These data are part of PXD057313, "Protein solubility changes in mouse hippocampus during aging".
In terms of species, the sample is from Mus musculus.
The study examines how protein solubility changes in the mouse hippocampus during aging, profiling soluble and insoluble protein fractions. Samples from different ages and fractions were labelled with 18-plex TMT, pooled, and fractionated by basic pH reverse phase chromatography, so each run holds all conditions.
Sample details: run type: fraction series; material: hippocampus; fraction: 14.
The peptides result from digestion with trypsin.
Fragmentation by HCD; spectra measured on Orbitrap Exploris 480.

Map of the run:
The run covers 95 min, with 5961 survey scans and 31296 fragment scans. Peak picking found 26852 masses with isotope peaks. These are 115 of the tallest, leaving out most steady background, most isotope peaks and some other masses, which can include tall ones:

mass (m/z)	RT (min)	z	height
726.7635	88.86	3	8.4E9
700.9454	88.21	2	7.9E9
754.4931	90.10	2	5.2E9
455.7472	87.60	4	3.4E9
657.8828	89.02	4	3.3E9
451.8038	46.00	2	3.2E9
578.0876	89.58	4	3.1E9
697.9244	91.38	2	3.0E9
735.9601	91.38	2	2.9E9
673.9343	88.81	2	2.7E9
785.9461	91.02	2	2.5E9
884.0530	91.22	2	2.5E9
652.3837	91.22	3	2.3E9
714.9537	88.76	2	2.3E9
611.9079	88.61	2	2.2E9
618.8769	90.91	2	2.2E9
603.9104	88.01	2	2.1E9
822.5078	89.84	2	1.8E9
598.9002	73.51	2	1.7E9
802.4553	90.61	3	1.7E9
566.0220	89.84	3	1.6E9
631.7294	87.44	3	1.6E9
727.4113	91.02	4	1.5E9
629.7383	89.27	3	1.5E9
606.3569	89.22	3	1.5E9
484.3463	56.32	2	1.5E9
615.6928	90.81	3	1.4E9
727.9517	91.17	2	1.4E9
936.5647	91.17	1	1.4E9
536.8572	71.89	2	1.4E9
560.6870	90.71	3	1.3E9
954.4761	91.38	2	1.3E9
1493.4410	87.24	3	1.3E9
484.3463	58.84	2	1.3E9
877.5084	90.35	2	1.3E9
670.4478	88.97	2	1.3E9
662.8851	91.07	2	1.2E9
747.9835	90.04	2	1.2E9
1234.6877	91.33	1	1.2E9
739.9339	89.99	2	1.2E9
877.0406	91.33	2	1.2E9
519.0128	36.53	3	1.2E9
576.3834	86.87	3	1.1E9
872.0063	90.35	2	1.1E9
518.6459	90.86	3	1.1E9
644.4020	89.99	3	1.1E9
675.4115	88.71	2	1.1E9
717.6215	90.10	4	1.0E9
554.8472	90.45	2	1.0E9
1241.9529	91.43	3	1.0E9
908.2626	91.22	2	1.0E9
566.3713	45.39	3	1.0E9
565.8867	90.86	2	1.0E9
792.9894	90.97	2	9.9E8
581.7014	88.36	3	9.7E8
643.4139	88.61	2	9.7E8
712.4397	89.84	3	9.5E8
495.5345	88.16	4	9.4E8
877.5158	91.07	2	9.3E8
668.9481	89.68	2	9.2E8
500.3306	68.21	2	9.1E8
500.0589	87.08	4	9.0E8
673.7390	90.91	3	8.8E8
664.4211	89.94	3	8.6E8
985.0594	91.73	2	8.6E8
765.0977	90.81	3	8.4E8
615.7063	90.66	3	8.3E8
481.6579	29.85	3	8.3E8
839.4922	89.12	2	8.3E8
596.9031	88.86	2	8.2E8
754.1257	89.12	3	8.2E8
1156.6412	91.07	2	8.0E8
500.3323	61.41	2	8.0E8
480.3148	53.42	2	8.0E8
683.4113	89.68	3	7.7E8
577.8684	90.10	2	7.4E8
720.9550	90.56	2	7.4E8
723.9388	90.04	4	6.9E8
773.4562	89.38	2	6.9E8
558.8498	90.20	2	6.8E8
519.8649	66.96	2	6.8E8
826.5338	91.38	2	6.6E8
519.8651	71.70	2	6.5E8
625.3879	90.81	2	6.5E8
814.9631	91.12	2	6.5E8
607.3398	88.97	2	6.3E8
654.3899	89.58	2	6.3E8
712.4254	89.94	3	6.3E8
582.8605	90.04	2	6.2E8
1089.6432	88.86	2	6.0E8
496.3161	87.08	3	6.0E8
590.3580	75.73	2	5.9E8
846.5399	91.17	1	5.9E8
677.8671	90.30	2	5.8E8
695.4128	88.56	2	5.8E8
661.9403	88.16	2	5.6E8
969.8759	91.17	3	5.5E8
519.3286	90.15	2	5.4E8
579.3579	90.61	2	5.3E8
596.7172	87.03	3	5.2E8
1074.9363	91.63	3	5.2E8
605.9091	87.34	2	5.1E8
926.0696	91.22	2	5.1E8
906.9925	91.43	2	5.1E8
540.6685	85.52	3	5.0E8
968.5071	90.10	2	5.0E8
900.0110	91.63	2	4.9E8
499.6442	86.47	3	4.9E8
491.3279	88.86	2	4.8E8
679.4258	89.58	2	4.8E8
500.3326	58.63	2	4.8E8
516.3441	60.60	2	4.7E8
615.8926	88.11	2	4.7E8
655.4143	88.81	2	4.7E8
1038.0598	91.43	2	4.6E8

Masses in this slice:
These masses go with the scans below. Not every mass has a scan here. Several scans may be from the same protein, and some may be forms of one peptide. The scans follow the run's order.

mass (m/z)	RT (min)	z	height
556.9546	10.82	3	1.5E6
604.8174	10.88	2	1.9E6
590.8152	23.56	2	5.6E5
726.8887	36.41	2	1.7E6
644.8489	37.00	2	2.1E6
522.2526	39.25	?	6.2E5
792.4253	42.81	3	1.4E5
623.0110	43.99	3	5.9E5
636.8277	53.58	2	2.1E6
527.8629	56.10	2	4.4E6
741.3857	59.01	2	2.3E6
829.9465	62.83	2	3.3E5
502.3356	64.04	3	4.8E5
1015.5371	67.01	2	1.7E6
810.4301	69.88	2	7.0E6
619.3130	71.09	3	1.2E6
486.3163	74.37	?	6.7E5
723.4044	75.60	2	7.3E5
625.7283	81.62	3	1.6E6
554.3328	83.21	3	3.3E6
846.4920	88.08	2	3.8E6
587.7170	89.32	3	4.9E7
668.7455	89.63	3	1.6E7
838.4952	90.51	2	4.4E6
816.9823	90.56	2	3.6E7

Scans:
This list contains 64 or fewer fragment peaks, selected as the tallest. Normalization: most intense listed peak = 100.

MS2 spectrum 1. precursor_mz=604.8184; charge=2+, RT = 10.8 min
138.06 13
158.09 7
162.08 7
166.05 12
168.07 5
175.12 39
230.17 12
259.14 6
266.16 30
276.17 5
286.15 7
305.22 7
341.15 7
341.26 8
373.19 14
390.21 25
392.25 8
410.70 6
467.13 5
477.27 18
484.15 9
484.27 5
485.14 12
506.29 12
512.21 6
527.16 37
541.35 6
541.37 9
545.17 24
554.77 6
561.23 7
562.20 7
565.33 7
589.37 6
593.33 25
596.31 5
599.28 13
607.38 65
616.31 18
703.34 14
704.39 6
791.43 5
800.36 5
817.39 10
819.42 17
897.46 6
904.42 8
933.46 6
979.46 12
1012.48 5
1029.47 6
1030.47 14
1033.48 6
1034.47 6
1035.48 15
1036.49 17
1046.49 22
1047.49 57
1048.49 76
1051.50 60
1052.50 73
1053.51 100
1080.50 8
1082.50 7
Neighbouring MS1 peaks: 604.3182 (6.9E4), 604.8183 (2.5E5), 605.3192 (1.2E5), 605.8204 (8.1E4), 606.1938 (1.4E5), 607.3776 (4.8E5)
Rank 1: [+304.2071]-SNSPENTR
Probability: 99%
Source protein: Phospholipid phosphatase-related protein type 4 (Plppr4, Q7TME0)
Fragment ions: y1 (175.12) | y3 (390.21) | b3 (593.33) | y5 (616.31) | b5 (819.42) | y6 (703.34) | y3-NH3 (373.19) | y5-NH3 (599.28) | b2 (506.29) | y7 (817.39) | b1 (392.25) | a3 (565.33) | y1-NH3 (158.09) | tag ion (305.22) | int. PEN (341.15) | y2-NH3 (259.14) | b6 (933.46) | y2 (276.17) | y7-NH3 (800.36) | a5 (791.43) | parent-NH3++ (596.31)

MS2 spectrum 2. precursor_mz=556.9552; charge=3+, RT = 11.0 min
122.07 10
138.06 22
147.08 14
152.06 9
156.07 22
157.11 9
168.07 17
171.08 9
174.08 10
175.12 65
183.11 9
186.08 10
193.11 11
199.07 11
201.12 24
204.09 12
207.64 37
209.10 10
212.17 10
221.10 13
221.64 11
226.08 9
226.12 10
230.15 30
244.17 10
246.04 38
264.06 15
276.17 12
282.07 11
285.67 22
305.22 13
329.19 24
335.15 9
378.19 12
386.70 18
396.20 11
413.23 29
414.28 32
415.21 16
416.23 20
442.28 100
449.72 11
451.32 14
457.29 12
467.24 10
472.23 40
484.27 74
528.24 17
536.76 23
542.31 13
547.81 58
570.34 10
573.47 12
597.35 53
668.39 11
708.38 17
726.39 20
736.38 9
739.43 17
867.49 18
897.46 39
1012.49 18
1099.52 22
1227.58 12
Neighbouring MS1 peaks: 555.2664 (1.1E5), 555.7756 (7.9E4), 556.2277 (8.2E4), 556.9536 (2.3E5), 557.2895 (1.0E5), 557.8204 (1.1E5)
Rank 1: [+304.2071]-HQSDGNEIAHTR
Probability: 99%
Source protein: Signal-induced proliferation-associated 1-like protein 1 (Sipa1l1, Q8C0T5)
Fragment ions: b1 (442.28) | y4 (484.27) | y1 (175.12) | y5 (597.35) | b6++ (472.23) | y8 (897.46) | a1 (414.28) | y3 (413.23) | b3++ (329.19) | b7++ (536.76) | b2++ (285.67) | y10 (1099.52) | y6 (726.39) | y9 (1012.49) | b4++ (386.70) | y6-H2O (708.38) | b7-NH3++ (528.24) | b5++ (415.21) | tag ion (305.22) | y2 (276.17) | b4-NH3++ (378.19) | y11 (1227.58) | y3-NH3 (396.20) | b1++ (221.64) | int. AH (209.10) | y4-NH3 (467.24) | b2 (570.34) | y1-H2O (157.11)

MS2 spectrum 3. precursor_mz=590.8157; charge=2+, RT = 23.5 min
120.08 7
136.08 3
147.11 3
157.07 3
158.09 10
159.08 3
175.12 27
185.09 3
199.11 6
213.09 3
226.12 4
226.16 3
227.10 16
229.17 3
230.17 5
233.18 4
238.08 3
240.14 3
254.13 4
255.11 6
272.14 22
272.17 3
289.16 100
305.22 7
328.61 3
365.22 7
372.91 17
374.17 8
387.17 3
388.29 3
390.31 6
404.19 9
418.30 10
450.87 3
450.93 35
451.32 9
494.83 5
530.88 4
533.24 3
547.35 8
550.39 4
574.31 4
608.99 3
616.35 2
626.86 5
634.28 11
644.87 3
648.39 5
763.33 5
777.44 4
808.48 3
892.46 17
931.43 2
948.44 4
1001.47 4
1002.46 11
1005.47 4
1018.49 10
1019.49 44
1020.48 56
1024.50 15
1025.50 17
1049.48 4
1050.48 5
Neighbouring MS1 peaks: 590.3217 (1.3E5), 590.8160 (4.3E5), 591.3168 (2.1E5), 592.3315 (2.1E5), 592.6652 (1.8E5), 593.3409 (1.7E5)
Rank 1: [+304.2071]-IETEDNR
Probability: 99%
Source protein: Spectrin beta chain (Sptbn4, Q8VIE5)
Fragment ions: y2 (289.16) | y1 (175.12) | y2-NH3 (272.14) | b5 (892.46) | y5 (634.28) | y1-NH3 (158.09) | b1 (418.30) | y3 (404.19) | b2 (547.35) | tag ion (305.22) | a1 (390.31) | b3 (648.39) | y6 (763.33) | b4 (777.44) | y3-NH3 (387.17) | y4 (533.24)

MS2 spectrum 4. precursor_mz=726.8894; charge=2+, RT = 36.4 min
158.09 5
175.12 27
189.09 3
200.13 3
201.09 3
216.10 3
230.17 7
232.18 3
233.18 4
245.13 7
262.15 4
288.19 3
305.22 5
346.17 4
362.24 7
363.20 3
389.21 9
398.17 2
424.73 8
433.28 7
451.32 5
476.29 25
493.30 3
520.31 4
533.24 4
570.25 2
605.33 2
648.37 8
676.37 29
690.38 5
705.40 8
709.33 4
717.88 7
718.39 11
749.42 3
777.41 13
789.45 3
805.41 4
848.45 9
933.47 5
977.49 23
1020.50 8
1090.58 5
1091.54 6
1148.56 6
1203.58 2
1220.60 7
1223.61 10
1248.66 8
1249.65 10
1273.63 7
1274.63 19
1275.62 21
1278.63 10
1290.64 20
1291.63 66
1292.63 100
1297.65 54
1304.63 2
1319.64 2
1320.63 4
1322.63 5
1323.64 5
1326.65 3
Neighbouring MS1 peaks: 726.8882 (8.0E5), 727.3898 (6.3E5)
Rank 1: [+304.2071]-GASQEAELTSR
Probability: 99%
Source protein: Multiple PDZ domain protein (Mpdz, Q8VBX6)
Fragment ions: y6 (676.37) | y1 (175.12) | y4 (476.29) | b7 (977.49) | b5 (777.41) | parent-H2O++ isotope (718.39) | b6 (848.45) | y9 (1020.50) | b4 (648.37) | b2 (433.28) | b1 (362.24) | y2-NH3 (245.13) | parent-H2O++ (717.88) | y10 (1091.54) | tag ion (305.22) | y1-NH3 (158.09) | b8 (1090.58) | y8 (933.47) | y2 (262.15) | b3 (520.31) | y3-NH3 (346.17) | y7 (805.41) | a5 (749.42) | y3 (363.20) | y5 (605.33)

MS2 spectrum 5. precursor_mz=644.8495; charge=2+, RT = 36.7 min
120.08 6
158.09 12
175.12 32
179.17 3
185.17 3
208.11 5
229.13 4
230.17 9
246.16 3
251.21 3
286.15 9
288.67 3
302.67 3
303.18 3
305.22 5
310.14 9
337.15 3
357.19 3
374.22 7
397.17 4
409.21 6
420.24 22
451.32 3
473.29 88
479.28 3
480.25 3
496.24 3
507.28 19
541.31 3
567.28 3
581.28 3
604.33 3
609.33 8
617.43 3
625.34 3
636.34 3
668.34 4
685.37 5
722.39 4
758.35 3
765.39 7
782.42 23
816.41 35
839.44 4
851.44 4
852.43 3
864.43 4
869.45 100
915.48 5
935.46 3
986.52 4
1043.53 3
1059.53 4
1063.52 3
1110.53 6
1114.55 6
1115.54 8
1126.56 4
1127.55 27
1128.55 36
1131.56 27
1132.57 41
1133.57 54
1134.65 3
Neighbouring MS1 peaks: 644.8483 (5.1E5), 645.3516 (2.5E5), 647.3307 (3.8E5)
Rank 1: [+304.2071]-DSPPDVAGAR
Probability: 99%
Source protein: Probable arginine--tRNA ligase, mitochondrial (Rars2, Q3U186)
Fragment ions: y9 (869.45) | y5 (473.29) | b5 (816.41) | y1 (175.12) | y8 (782.42) | b1 (420.24) | b2 (507.28) | y1-NH3 (158.09) | y3-NH3 (286.15) | int. PPD (310.14) | y4 (374.22) | y8-NH3 (765.39) | int. PPDV (409.21) | tag ion (305.22) | y7 (685.37) | b6 (915.48) | y2-NH3 (229.13) | b7 (986.52) | y9-H2O (851.44) | int. SPPD (397.17) | y7-NH3 (668.34) | b8 (1043.53) | y2 (246.16) | y4-NH3 (357.19) | a2 (479.28) | y9-NH3 (852.43) | y3 (303.18) | b3 (604.33) | int. PPDVA (480.25)

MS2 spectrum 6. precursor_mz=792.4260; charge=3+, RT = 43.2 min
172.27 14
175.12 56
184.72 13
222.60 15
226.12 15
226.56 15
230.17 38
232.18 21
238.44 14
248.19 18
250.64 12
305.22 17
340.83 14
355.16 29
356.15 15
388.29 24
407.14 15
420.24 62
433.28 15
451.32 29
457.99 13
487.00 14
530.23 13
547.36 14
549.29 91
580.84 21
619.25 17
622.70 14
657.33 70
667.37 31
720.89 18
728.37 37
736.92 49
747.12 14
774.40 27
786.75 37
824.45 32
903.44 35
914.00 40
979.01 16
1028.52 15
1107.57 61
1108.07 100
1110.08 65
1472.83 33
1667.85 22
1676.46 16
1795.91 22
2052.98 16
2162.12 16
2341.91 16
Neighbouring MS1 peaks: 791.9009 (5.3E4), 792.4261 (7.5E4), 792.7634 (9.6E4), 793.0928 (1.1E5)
Rank 1: [+304.2071]-DEPQEPTNK[+304.2071]APEQQR
Probability: 99%
Source protein: Nucleoprotein TPR (Tpr, F6ZDS4)
Fragment ions: b2 (549.29) | y5 (657.33) | b1 (420.24) | y1 (175.12) | y10++ (736.92) | y13++ (914.00) | parent-NH3+++ (786.75) | y6 (728.37) | b5 (903.44) | y10 (1472.83) | b9++ (824.45) | int. EPQ (355.16) | b4 (774.40) | y7++ (580.84) | tag ion (305.22) | int. PQ (226.12) | int. NK[+304.2071] (547.36)

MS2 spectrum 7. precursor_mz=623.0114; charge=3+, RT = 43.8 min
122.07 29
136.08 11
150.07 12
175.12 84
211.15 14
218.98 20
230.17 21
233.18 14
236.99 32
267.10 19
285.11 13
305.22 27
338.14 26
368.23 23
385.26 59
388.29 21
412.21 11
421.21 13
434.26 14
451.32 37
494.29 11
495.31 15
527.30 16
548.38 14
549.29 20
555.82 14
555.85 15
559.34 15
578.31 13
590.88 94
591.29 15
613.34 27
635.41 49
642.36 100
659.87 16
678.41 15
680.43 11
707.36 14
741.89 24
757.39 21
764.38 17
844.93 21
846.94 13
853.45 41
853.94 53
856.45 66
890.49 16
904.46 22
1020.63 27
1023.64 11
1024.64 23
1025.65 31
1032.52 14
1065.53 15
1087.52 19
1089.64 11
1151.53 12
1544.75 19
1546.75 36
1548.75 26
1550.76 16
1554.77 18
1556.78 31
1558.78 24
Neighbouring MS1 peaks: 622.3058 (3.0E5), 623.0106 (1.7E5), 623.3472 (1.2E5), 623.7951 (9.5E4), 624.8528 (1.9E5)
Rank 1: [+304.2071]-EDK[+304.2071]EDQEPIR
Probability: 99%
Source protein: Myelin transcription factor 1-like protein (Myt1l, P97500)
Fragment ions: y5 (642.36) | y1 (175.12) | y3 (385.26) | b5++ (613.34) | tag ion (305.22) | b7++ (741.89) | y3-NH3 (368.23) | y6 (757.39) | b2 (549.29) | y8++ (659.87) | b4++ (555.82) | b1 (434.26)

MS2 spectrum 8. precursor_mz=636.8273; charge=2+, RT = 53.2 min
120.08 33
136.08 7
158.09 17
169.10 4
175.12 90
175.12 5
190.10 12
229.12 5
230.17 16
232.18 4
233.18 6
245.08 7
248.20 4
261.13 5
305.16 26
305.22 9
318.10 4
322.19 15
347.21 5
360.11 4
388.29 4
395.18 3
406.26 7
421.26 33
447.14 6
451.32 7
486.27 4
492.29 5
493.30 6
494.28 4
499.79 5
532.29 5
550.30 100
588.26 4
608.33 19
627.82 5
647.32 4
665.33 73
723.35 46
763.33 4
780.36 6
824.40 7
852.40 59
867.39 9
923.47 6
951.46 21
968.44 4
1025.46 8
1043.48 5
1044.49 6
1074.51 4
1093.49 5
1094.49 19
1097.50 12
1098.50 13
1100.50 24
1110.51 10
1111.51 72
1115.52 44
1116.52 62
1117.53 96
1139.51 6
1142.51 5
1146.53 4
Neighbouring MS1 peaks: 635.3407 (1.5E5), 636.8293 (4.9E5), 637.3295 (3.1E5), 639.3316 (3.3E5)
Rank 1: [+304.2071]-TSDDEVFR
Probability: 99%
Source protein: Carboxypeptidase D (Cpd, O89001)
Fragment ions: y4 (550.30) | y1 (175.12) | y5 (665.33) | b5 (852.40) | b4 (723.35) | imm F (120.08) | y3 (421.26) | y2-NH3 (305.16) | b6 (951.46) | b3 (608.33) | y1-NH3 (158.09) | y2 (322.19) | tag ion (305.22) | y7 (867.39) | b1 (406.26) | a5 (824.40) | int. DE (245.08) | int. SDDE (447.14) | a6 (923.47) | y6 (780.36) | b2 (493.30) | parent-H2O++ (627.82) | y4-H2O (532.29) | int. EV (229.12) | y6-NH3 (763.33) | int. SDD (318.10) | y5-H2O (647.32) | int. DDE (360.11)

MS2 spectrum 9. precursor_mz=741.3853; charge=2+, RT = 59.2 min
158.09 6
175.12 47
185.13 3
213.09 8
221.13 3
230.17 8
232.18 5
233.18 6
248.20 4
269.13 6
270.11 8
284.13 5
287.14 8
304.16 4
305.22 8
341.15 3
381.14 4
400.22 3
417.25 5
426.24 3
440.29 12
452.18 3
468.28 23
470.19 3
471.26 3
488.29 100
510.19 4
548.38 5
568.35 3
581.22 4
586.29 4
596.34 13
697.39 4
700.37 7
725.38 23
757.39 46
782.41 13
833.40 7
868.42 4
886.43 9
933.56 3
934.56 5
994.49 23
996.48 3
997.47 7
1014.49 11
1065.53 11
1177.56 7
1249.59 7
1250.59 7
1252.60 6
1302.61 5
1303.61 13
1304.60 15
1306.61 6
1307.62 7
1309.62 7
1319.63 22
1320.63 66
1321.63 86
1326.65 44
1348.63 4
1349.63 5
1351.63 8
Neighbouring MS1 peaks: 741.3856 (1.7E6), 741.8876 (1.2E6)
Rank 1: [+304.2071]-YQEGPDAIER
Probability: 99%
Source protein: G-protein-signaling modulator 1 (Gpsm1, Q6IR34)
Fragment ions: y4 (488.29) | y1 (175.12) | y7 (757.39) | b1 (468.28) | b3 (725.38) | b6 (994.49) | b4 (782.41) | b2 (596.34) | a1 (440.29) | b7 (1065.53) | y9 (1014.49) | y8 (886.43) | int. PD (213.09) | y2-NH3 (287.14) | tag ion (305.22) | int. GPD (270.11) | y6 (700.37) | y9-NH3 (997.47) | y1-NH3 (158.09) | y3 (417.25) | int. EGP (284.13) | y2 (304.16) | y5-NH3 (586.29) | y8-H2O (868.42) | a3 (697.39) | y9-H2O (996.48) | int. GPDA (341.15) | int. AI (185.13) | y4-NH3 (471.26) | a2 (568.35) | y3-NH3 (400.22)

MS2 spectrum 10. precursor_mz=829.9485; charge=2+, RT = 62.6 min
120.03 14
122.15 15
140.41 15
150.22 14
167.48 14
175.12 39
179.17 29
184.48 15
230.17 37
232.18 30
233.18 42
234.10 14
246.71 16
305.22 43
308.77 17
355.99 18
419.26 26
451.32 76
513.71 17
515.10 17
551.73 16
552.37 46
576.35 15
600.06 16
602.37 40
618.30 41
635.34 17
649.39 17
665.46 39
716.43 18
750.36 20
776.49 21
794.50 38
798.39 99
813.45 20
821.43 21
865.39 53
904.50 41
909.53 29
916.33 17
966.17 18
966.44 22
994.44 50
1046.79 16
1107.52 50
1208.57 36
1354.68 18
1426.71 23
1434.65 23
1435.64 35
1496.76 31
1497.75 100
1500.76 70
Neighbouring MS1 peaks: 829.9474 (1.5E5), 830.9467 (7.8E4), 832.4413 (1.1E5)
Rank 1: [+304.2071]-NSEDDELTK[+304.2071]
Probability: 99%
Source protein: Remodeling and spacing factor 1 (Rsf1, E9PWW9)
Fragment ions: y1 (451.32) | b5 (865.39) | b6 (994.44) | b7 (1107.52) | y2 (552.37) | tag ion (305.22) | y3 (665.46) | y4 (794.50) | b8 (1208.57) | y5 (909.53) | b1 (419.26) | a6 (966.44) | parent-NH3++ (821.43) | y4-H2O (776.49) | b4 (750.36) | b3 (635.34)

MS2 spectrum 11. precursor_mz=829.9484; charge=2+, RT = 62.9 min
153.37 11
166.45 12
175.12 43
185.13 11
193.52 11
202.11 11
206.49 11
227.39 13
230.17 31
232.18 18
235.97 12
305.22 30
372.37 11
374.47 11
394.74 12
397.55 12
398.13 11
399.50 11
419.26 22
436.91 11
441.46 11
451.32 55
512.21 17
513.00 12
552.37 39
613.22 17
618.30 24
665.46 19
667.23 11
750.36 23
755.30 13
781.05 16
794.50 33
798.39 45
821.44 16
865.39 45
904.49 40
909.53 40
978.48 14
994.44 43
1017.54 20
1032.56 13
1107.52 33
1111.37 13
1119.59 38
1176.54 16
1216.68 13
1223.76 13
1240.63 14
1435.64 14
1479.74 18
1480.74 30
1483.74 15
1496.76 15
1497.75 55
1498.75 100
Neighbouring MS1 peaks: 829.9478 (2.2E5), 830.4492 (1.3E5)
The same precursor as scan 10 and at about the same time. Recurring here: scan 10's b5, b6, b7, y1, y2, y3, y4 and y5.
Rank 1: [+304.2071]-NSEDDELTK[+304.2071]
Probability: 99%
Source protein: Remodeling and spacing factor 1 (Rsf1, E9PWW9)
Fragment ions: y1 (451.32) | b5 (865.39) | b6 (994.44) | y5 (909.53) | y2 (552.37) | b7 (1107.52) | y4 (794.50) | tag ion (305.22) | b4 (750.36) | b1 (419.26) | y3 (665.46) | y8 (1240.63)

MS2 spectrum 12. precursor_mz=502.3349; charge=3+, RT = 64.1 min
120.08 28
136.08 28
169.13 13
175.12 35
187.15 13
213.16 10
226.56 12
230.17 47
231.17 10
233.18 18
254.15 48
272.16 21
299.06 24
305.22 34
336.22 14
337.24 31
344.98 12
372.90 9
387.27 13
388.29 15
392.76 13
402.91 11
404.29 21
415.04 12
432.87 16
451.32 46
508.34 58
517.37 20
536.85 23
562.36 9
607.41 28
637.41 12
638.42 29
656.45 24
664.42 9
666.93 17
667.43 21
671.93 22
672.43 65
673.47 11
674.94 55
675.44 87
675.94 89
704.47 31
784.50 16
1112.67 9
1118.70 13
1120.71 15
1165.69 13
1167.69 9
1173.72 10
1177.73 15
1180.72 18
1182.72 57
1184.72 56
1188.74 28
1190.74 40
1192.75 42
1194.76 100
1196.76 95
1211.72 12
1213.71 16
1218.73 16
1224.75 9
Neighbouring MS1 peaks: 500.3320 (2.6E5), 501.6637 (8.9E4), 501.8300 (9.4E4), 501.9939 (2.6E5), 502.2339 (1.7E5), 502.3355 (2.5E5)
Rank 1: [+304.2071]-VLRQPVGK[+304.2071]
Probability: 99%
Source protein: Amine oxidase [flavin-containing] B (Maob, Q8BW75)
Fragment ions: y2 (508.34) | y1 (451.32) | tag ion (305.22) | b3++ (337.24) | y4 (704.47) | y3 (607.41) | b3-NH3 (656.45) | b1 (404.29) | b2 (517.37) | b4-NH3 (784.50) | b4-NH3++ (392.76) | b3 (673.47)

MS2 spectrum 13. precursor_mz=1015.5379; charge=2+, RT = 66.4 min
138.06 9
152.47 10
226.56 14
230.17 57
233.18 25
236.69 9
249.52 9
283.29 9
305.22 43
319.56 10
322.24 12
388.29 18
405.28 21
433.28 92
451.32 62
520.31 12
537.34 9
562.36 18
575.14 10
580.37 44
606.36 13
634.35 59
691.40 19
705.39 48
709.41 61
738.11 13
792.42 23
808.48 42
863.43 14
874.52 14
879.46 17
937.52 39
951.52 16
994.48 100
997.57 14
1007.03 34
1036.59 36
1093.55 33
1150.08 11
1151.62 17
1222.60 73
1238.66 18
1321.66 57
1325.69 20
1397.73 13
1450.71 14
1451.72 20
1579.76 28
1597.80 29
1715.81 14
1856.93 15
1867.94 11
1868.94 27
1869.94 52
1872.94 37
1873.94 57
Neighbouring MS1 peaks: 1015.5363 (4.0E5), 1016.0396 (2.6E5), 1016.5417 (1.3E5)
Rank 1: [+304.2071]-QSNASSDVEVEEK[+304.2071]
Probability: 99%
Source protein: PC4 and SFRS1-interacting protein (Psip1, Q99JF8)
Fragment ions: b7 (994.48) | b1 (433.28) | b9 (1222.60) | y1 (451.32) | y3 (709.41) | b3 (634.35) | b10 (1321.66) | b4 (705.39) | y2 (580.37) | tag ion (305.22) | y4 (808.48) | y5 (937.52) | y6 (1036.59) | parent-NH3++ (1007.03) | b8 (1093.55) | y12 (1597.80) | b12 (1579.76) | b5 (792.42) | a1 (405.28) | b11 isotope (1451.72) | y9 (1325.69) | y3-H2O (691.40) | y2-H2O (562.36) | y8 (1238.66) | y7 (1151.62) | b6 (879.46) | b11 (1450.71) | a3 (606.36) | b2 (520.31)

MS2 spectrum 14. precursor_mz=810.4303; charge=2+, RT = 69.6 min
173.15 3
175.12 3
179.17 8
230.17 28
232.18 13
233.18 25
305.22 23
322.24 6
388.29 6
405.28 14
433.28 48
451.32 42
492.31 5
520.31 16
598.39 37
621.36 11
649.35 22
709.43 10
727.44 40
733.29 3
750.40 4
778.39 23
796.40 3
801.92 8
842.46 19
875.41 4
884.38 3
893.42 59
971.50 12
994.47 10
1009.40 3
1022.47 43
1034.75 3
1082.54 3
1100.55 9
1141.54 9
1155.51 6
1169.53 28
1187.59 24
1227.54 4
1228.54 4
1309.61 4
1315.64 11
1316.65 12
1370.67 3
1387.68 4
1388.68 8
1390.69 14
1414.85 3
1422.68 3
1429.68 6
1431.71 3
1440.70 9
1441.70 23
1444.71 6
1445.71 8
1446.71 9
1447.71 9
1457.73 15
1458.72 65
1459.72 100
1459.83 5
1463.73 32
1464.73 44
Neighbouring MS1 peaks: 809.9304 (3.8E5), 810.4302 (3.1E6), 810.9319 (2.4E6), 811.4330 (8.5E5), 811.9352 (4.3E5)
Rank 1: [+304.2071]-QSEEDEFK[+304.2071]
Probability: 99%
Source protein: PALM2-AKAP2 fusion protein (Pakap, O54931)
Fragment ions: b5 (893.42) | b1 (433.28) | b6 (1022.47) | y1 (451.32) | y3 (727.44) | y2 (598.39) | b7 (1169.53) | y7 (1187.59) | tag ion (305.22) | b4 (778.39) | b3 (649.35) | y4 (842.46) | b2 (520.31) | a1 (405.28) | y5 (971.50) | a3 (621.36) | a6 (994.47) | y3-H2O (709.43) | a7 (1141.54) | y6 (1100.55) | a2 (492.31) | a4 (750.40) | b5-H2O (875.41) | y6-H2O (1082.54)

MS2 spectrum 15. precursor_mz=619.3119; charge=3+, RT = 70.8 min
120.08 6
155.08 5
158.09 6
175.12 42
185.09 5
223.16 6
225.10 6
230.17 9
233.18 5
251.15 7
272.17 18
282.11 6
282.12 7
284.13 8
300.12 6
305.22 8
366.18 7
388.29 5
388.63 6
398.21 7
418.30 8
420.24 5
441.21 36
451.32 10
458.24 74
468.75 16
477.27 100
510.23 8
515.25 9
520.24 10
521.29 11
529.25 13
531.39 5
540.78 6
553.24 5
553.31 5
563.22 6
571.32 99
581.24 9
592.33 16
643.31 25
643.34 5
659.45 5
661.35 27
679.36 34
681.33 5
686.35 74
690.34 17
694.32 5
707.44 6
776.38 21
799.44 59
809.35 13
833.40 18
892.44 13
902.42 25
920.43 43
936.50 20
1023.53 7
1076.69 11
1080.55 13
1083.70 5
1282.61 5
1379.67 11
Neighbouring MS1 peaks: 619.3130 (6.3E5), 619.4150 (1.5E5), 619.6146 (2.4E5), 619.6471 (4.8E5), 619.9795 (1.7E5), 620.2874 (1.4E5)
Rank 1: [+304.2071]-GDPSDGSHLDIPGER
Probability: 99%
Source protein: Storkhead-box protein 2 (Stox2, Q499E5)
Fragment ions: b2 (477.27) | y5 (571.32) | y6 (686.35) | y4 (458.24) | y7 (799.44) | b7 (920.43) | y1 (175.12) | y4-NH3 (441.21) | b4 (661.35) | b7-H2O (902.42) | b10++ (643.31) | b5 (776.38) | y8 (936.50) | b6 (833.40) | y13++ (690.34) | y8++ (468.75) | y10 (1080.55) | a7 (892.44) | b8++ (529.25) | y13 (1379.67) | b8-H2O++ (520.24) | int. PSDGSH (581.24) | int. PGE (284.13) | tag ion (305.22) | y9 (1023.53) | int. GSH (282.12) | int. HL (251.15) | int. HLD (366.18) | int. HL-CO (223.16) | int. DPS (300.12) | y10++ (540.78) | int. DPS-H2O (282.11) | int. SH (225.10) | y1-NH3 (158.09) | int. PS (185.09) | y13-H2O++ (681.33) | y12 (1282.61) | b4-H2O (643.34) | int. PG (155.08) | y5-H2O (553.31)

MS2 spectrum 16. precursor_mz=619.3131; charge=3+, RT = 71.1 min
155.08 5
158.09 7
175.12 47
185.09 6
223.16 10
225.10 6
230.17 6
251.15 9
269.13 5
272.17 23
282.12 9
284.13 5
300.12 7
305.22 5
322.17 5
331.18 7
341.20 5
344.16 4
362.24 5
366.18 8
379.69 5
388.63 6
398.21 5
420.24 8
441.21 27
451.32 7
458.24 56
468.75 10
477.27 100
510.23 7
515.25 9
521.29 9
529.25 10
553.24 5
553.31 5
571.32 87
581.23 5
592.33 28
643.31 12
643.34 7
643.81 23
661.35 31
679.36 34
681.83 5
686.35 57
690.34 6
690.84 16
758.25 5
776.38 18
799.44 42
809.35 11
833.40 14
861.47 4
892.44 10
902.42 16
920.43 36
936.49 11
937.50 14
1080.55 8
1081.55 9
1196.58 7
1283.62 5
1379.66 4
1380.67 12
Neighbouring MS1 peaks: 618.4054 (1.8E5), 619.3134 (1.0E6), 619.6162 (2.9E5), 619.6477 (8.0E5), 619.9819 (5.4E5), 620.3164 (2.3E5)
Same precursor as scan 15 and at about the same time. Shared peaks include that scan's y5, y6, y7, y8, y8++, y10, y13 and y13++.
Rank 1: [+304.2071]-GDPSDGSHLDIPGER
Probability: 99%
Source protein: Storkhead-box protein 2 (Stox2, Q499E5)
Fragment ions: b2 (477.27) | y5 (571.32) | y6 (686.35) | y4 (458.24) | y1 (175.12) | y7 (799.44) | b7 (920.43) | b4 (661.35) | y4-NH3 (441.21) | b5 (776.38) | b7-H2O (902.42) | b11-H2O++ (690.84) | b6 (833.40) | b10++ (643.31) | y8 (936.49) | int. HL-CO (223.16) | a7 (892.44) | b8++ (529.25) | y8++ (468.75) | y10 isotope (1081.55) | int. HL (251.15) | int. GSH (282.12) | int. HLD (366.18) | y10 (1080.55) | y1-NH3 (158.09) | int. DPS (300.12) | b4-H2O (643.34) | int. SH (225.10) | y13++ (690.34) | int. PS (185.09) | int. PSDGSH (581.23) | int. PGE (284.13) | b1 (362.24) | int. PG (155.08) | tag ion (305.22) | y5-H2O (553.31) | y3-NH3 (344.16) | y13 (1379.66)

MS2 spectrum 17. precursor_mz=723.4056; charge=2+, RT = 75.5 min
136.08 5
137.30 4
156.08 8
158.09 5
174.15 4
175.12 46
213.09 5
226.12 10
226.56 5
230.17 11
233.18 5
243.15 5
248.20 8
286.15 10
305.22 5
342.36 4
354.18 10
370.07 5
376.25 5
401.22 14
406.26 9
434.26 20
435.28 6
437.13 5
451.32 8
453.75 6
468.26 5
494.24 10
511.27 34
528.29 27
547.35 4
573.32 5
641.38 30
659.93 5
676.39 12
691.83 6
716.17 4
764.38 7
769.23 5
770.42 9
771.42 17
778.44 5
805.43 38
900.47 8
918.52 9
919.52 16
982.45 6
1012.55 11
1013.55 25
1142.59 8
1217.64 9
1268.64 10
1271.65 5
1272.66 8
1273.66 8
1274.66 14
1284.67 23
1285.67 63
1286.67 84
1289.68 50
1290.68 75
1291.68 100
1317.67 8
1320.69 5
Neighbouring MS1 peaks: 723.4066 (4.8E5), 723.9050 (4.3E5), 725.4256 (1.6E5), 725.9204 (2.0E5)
Rank 1: [+304.2071]-ELEEIPQQR
Probability: 90%
Source protein: Vacuolar protein sorting-associated protein 54 (Vps54, Q5SPW0)
Fragment ions: y1 (175.12) | b4 (805.43) | y4-NH3 (511.27) | y5 (641.38) | y4 (528.29) | b1 (434.26) | b3 (676.39) | y8 (1012.55) | y2-NH3 (286.15) | int. PQQ (354.18) | y6 (770.42) | b5 (918.52) | a1 (406.26) | tag ion (305.22) | y1-NH3 (158.09) | b2 (547.35)

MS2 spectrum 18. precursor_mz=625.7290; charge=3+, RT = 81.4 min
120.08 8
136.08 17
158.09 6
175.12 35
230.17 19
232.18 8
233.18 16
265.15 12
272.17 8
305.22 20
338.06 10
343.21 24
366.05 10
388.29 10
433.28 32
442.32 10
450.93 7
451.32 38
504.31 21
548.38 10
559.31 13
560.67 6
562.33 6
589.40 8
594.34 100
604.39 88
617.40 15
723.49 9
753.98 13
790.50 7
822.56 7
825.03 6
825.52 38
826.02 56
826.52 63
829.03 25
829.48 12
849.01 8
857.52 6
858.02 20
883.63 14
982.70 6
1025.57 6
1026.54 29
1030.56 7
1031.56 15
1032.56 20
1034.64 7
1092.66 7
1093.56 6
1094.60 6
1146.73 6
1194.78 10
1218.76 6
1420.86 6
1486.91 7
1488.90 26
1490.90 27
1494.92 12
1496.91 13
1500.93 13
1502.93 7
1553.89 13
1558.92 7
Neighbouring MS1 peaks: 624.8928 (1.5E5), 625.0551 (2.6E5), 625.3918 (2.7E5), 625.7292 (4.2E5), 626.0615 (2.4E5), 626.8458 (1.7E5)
Rank 1: [+304.2071]-QALM[+15.9949]EVK[+304.2071]K[+304.2071]
Probability: 90%
Source protein: Hexokinase-1 (Hk1, P17710)
Fragment ions: parent-CH4SO+++ (604.39) | y1 (451.32) | b1 (433.28) | b2 (504.31) | tag ion (305.22) | b3 (617.40) | y2 (883.63) | b5-CH4SO (829.48) | y2++ (442.32) | y5-CH4SO (1194.78) | a3 (589.40) | y3 (982.70)

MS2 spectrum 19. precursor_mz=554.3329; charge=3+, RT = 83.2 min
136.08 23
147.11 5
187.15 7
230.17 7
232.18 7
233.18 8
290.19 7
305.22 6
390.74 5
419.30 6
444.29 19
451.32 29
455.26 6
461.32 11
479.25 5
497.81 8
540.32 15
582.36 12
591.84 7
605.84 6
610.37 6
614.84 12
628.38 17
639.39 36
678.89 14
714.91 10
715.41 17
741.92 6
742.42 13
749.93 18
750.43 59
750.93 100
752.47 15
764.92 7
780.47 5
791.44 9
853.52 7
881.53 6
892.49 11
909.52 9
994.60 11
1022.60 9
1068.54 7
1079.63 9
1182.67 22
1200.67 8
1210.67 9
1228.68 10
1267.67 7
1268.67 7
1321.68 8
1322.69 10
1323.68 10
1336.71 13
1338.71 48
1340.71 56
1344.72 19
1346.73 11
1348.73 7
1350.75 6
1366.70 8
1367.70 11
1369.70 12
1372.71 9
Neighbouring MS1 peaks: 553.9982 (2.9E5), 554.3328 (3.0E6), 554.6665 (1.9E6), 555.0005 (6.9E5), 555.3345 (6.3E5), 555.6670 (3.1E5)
Rank 1: [+304.2071]-RPSYTLGMK[+304.2071]
Probability: 99%
Source protein: Signal-induced proliferation-associated 1-like protein 1 (Sipa1l1, Q8C0T5)
Fragment ions: y3 (639.39) | y1 (451.32) | imm Y (136.08) | y8-H2O (1182.67) | b3-NH3 (628.38) | b7++ (540.32) | y4 (752.47) | y2 (582.36) | b5-NH3 (892.49) | a6 (994.60) | b1 (461.32) | b4-NH3 (791.44) | b6 (1022.60) | b5 (909.52) | b8 (1210.67) | b7 (1079.63) | y8 (1200.67) | y5 (853.52) | y8-H2O++ (591.84) | tag ion (305.22) | a5 (881.53) | b8++ (605.84) | b5++ (455.26)

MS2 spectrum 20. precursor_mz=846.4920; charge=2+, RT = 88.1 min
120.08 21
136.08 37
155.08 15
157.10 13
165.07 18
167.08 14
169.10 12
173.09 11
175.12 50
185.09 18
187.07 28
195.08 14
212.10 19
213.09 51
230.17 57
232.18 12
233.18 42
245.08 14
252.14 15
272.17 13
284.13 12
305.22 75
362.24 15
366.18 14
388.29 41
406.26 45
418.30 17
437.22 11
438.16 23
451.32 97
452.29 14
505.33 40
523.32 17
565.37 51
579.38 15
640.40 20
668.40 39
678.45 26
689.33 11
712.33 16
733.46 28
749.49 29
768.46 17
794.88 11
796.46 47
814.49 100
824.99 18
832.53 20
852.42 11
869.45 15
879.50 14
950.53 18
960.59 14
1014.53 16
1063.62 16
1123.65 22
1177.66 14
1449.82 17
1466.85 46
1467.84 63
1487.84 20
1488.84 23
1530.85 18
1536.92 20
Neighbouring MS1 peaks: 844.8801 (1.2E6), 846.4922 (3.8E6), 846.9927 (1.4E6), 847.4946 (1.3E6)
Rank 1: [+304.2071]-TVYQM[+15.9949]ALNK[+304.2071]
Probability: 99%
Source protein: SH3 and multiple ankyrin repeat domains protein 1 (Shank1, D3YZU1)
Fragment ions: parent-CH4SO++ (814.49) | y1 (451.32) | tag ion (305.22) | y2 (565.37) | b4 (796.46) | b1 (406.26) | b2 (505.33) | b3 (668.40) | imm Y (136.08) | y4 (749.49) | y3 (678.45) | y7-CH4SO (1123.65) | a3 (640.40) | y5-CH4SO (832.53) | b6-CH4SO (950.53) | a4 (768.46) | b6 (1014.53) | b7-CH4SO (1063.62) | y6-CH4SO (960.59) | y5-NH3 (879.50) | b8-CH4SO (1177.66)

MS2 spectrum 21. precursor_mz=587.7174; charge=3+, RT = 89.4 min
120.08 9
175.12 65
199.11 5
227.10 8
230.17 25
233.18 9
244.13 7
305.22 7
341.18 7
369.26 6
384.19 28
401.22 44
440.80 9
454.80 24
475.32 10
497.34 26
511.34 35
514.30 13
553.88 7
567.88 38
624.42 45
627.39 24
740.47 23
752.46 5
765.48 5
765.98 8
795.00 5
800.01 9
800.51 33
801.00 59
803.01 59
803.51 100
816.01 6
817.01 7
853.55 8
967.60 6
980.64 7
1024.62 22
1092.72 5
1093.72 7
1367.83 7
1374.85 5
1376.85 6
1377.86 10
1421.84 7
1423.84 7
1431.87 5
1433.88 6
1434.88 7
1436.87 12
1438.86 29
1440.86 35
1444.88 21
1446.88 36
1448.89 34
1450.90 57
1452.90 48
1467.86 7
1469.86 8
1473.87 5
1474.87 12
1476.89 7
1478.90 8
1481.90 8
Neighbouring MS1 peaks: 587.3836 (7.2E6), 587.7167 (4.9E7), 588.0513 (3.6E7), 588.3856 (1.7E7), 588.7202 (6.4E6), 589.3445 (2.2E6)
Rank 1: [+304.2071]-K[+304.2071]GNIILIPER
Probability: 99%
Source protein: Phospholipid phosphatase-related protein type 4 (Plppr4, Q7TME0)
Fragment ions: y1 (175.12) | b6++ (624.42) | y3 (401.22) | b5++ (567.88) | b4++ (511.34) | y3-NH3 (384.19) | b3++ (454.80) | y5 (627.39) | y6 (740.47) | y9 (1024.62) | y4 (514.30) | y7 (853.55) | tag ion (305.22) | b1++ (369.26) | y8 (967.60)

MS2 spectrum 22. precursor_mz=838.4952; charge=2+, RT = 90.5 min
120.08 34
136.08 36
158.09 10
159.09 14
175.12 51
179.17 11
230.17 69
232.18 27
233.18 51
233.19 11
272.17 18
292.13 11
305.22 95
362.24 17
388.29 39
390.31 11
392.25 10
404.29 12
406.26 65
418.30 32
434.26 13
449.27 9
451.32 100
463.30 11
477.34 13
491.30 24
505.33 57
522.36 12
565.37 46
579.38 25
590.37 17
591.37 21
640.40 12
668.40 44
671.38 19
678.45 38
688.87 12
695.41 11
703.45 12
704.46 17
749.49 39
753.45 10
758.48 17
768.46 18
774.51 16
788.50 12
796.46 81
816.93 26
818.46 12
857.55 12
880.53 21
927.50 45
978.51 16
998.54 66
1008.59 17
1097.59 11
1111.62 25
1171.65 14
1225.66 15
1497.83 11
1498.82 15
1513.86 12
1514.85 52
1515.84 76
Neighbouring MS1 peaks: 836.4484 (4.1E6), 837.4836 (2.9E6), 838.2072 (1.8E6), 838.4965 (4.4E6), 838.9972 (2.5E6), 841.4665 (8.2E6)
Compared with scan 20, this peptide measures about 15.99 Da lighter. The peaks in common include that scan's b1, b2, b3, b4, y1, y2, y3 and y4. Moved by the same mass: scan 20's b6 to 998.54.
Rank 1: [+304.2071]-TVYQMALNK[+304.2071]
Probability: 99%
Source protein: SH3 and multiple ankyrin repeat domains protein 1 (Shank1, D3YZU1)
Fragment ions: y1 (451.32) | tag ion (305.22) | b4 (796.46) | b6 (998.54) | b1 (406.26) | b2 (505.33) | y2 (565.37) | b5 (927.50) | b3 (668.40) | y4 (749.49) | y3 (678.45) | imm Y (136.08) | b7 (1111.62) | y5 (880.53) | a4 (768.46) | y6 (1008.59) | b8 (1225.66) | y7 (1171.65) | a2 (477.34) | a3 (640.40) | int. YQ (292.13)

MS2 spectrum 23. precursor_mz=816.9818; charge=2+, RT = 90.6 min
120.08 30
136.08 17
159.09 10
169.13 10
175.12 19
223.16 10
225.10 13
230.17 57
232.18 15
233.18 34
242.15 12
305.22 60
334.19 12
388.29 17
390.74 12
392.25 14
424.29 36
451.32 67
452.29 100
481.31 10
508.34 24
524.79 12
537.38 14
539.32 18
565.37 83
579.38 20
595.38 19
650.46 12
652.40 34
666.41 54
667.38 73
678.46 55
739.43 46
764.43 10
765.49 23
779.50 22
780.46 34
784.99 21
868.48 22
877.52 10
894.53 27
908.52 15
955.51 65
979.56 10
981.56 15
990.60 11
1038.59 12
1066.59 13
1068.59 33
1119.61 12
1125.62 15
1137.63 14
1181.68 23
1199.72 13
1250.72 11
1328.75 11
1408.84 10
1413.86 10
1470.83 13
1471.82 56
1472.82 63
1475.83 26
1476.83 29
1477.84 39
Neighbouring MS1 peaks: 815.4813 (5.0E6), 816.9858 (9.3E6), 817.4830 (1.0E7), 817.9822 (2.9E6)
Rank 1: [+304.2071]-FLLSESGSGK[+304.2071]
Probability: 99%
Source protein: Hexokinase-1 (Hk1, P17710)
Fragment ions: b1 (452.29) | b2 (565.37) | y1 (451.32) | y7 (955.51) | tag ion (305.22) | b3 (678.46) | y5 (739.43) | a1 (424.29) | y4 (652.40) | y8 (1068.59) | imm F (120.08) | b5 (894.53) | y2 (508.34) | y9 (1181.68) | b4 (765.49) | y6 (868.48) | y3 (595.38) | b6 (981.56) | b8 (1125.62) | a2 (537.38) | a3 (650.46) | b7 (1038.59)

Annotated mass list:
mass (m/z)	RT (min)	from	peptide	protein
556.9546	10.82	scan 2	[+304.2071]-HQSDGNEIAHTR	Sipa1l1
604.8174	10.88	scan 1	[+304.2071]-SNSPENTR	Plppr4
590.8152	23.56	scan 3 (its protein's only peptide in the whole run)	[+304.2071]-IETEDNR	Sptbn4 (rests on one peptide)
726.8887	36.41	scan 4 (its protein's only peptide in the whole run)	[+304.2071]-GASQEAELTSR	Mpdz (rests on one peptide)
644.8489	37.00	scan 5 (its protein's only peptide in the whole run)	[+304.2071]-DSPPDVAGAR	Rars2 (rests on one peptide)
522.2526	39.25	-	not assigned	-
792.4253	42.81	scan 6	[+304.2071]-DEPQEPTNK[+304.2071]APEQQR	Tpr
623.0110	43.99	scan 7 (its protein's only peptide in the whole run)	[+304.2071]-EDK[+304.2071]EDQEPIR	Myt1l (rests on one peptide)
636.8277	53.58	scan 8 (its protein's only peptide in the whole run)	[+304.2071]-TSDDEVFR	Cpd (rests on one peptide)
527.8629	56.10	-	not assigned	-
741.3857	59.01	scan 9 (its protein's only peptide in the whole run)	[+304.2071]-YQEGPDAIER	Gpsm1 (rests on one peptide)
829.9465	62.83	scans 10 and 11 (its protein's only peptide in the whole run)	[+304.2071]-NSEDDELTK[+304.2071]	Rsf1 (rests on one peptide)
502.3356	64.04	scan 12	[+304.2071]-VLRQPVGK[+304.2071]	Maob
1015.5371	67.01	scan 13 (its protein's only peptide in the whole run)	[+304.2071]-QSNASSDVEVEEK[+304.2071]	Psip1 (rests on one peptide)
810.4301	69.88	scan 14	[+304.2071]-QSEEDEFK[+304.2071]	Pakap
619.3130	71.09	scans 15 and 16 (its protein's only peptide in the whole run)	[+304.2071]-GDPSDGSHLDIPGER	Stox2 (rests on one peptide)
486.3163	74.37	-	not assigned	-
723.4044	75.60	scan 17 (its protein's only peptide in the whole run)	[+304.2071]-ELEEIPQQR	Vps54 (rests on one peptide)
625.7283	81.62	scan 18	[+304.2071]-QALM[+15.9949]EVK[+304.2071]K[+304.2071]	Hk1
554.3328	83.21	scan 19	[+304.2071]-RPSYTLGMK[+304.2071]	Sipa1l1
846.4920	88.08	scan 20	[+304.2071]-TVYQM[+15.9949]ALNK[+304.2071]	Shank1
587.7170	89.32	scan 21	[+304.2071]-K[+304.2071]GNIILIPER	Plppr4
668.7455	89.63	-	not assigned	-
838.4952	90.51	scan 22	[+304.2071]-TVYQMALNK[+304.2071]	Shank1
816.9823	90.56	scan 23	[+304.2071]-FLLSESGSGK[+304.2071]	Hk1

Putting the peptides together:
- Scans 1 and 21: 2 peptides of Phospholipid phosphatase-related protein type 4 (Plppr4, Q7TME0). These scans cover residues 734-751 of its 766 residues.
- Scans 2 and 19: 2 peptides of Signal-induced proliferation-associated 1-like protein 1 (Sipa1l1, Q8C0T5). These scans cover residues 1485-1496 and 1609-1617 of its 1782 residues.
- Scans 18 and 23: 2 peptides of Hexokinase-1 (Hk1, P17710). These scans cover residues 498-507 and 538-545 of its 974 residues.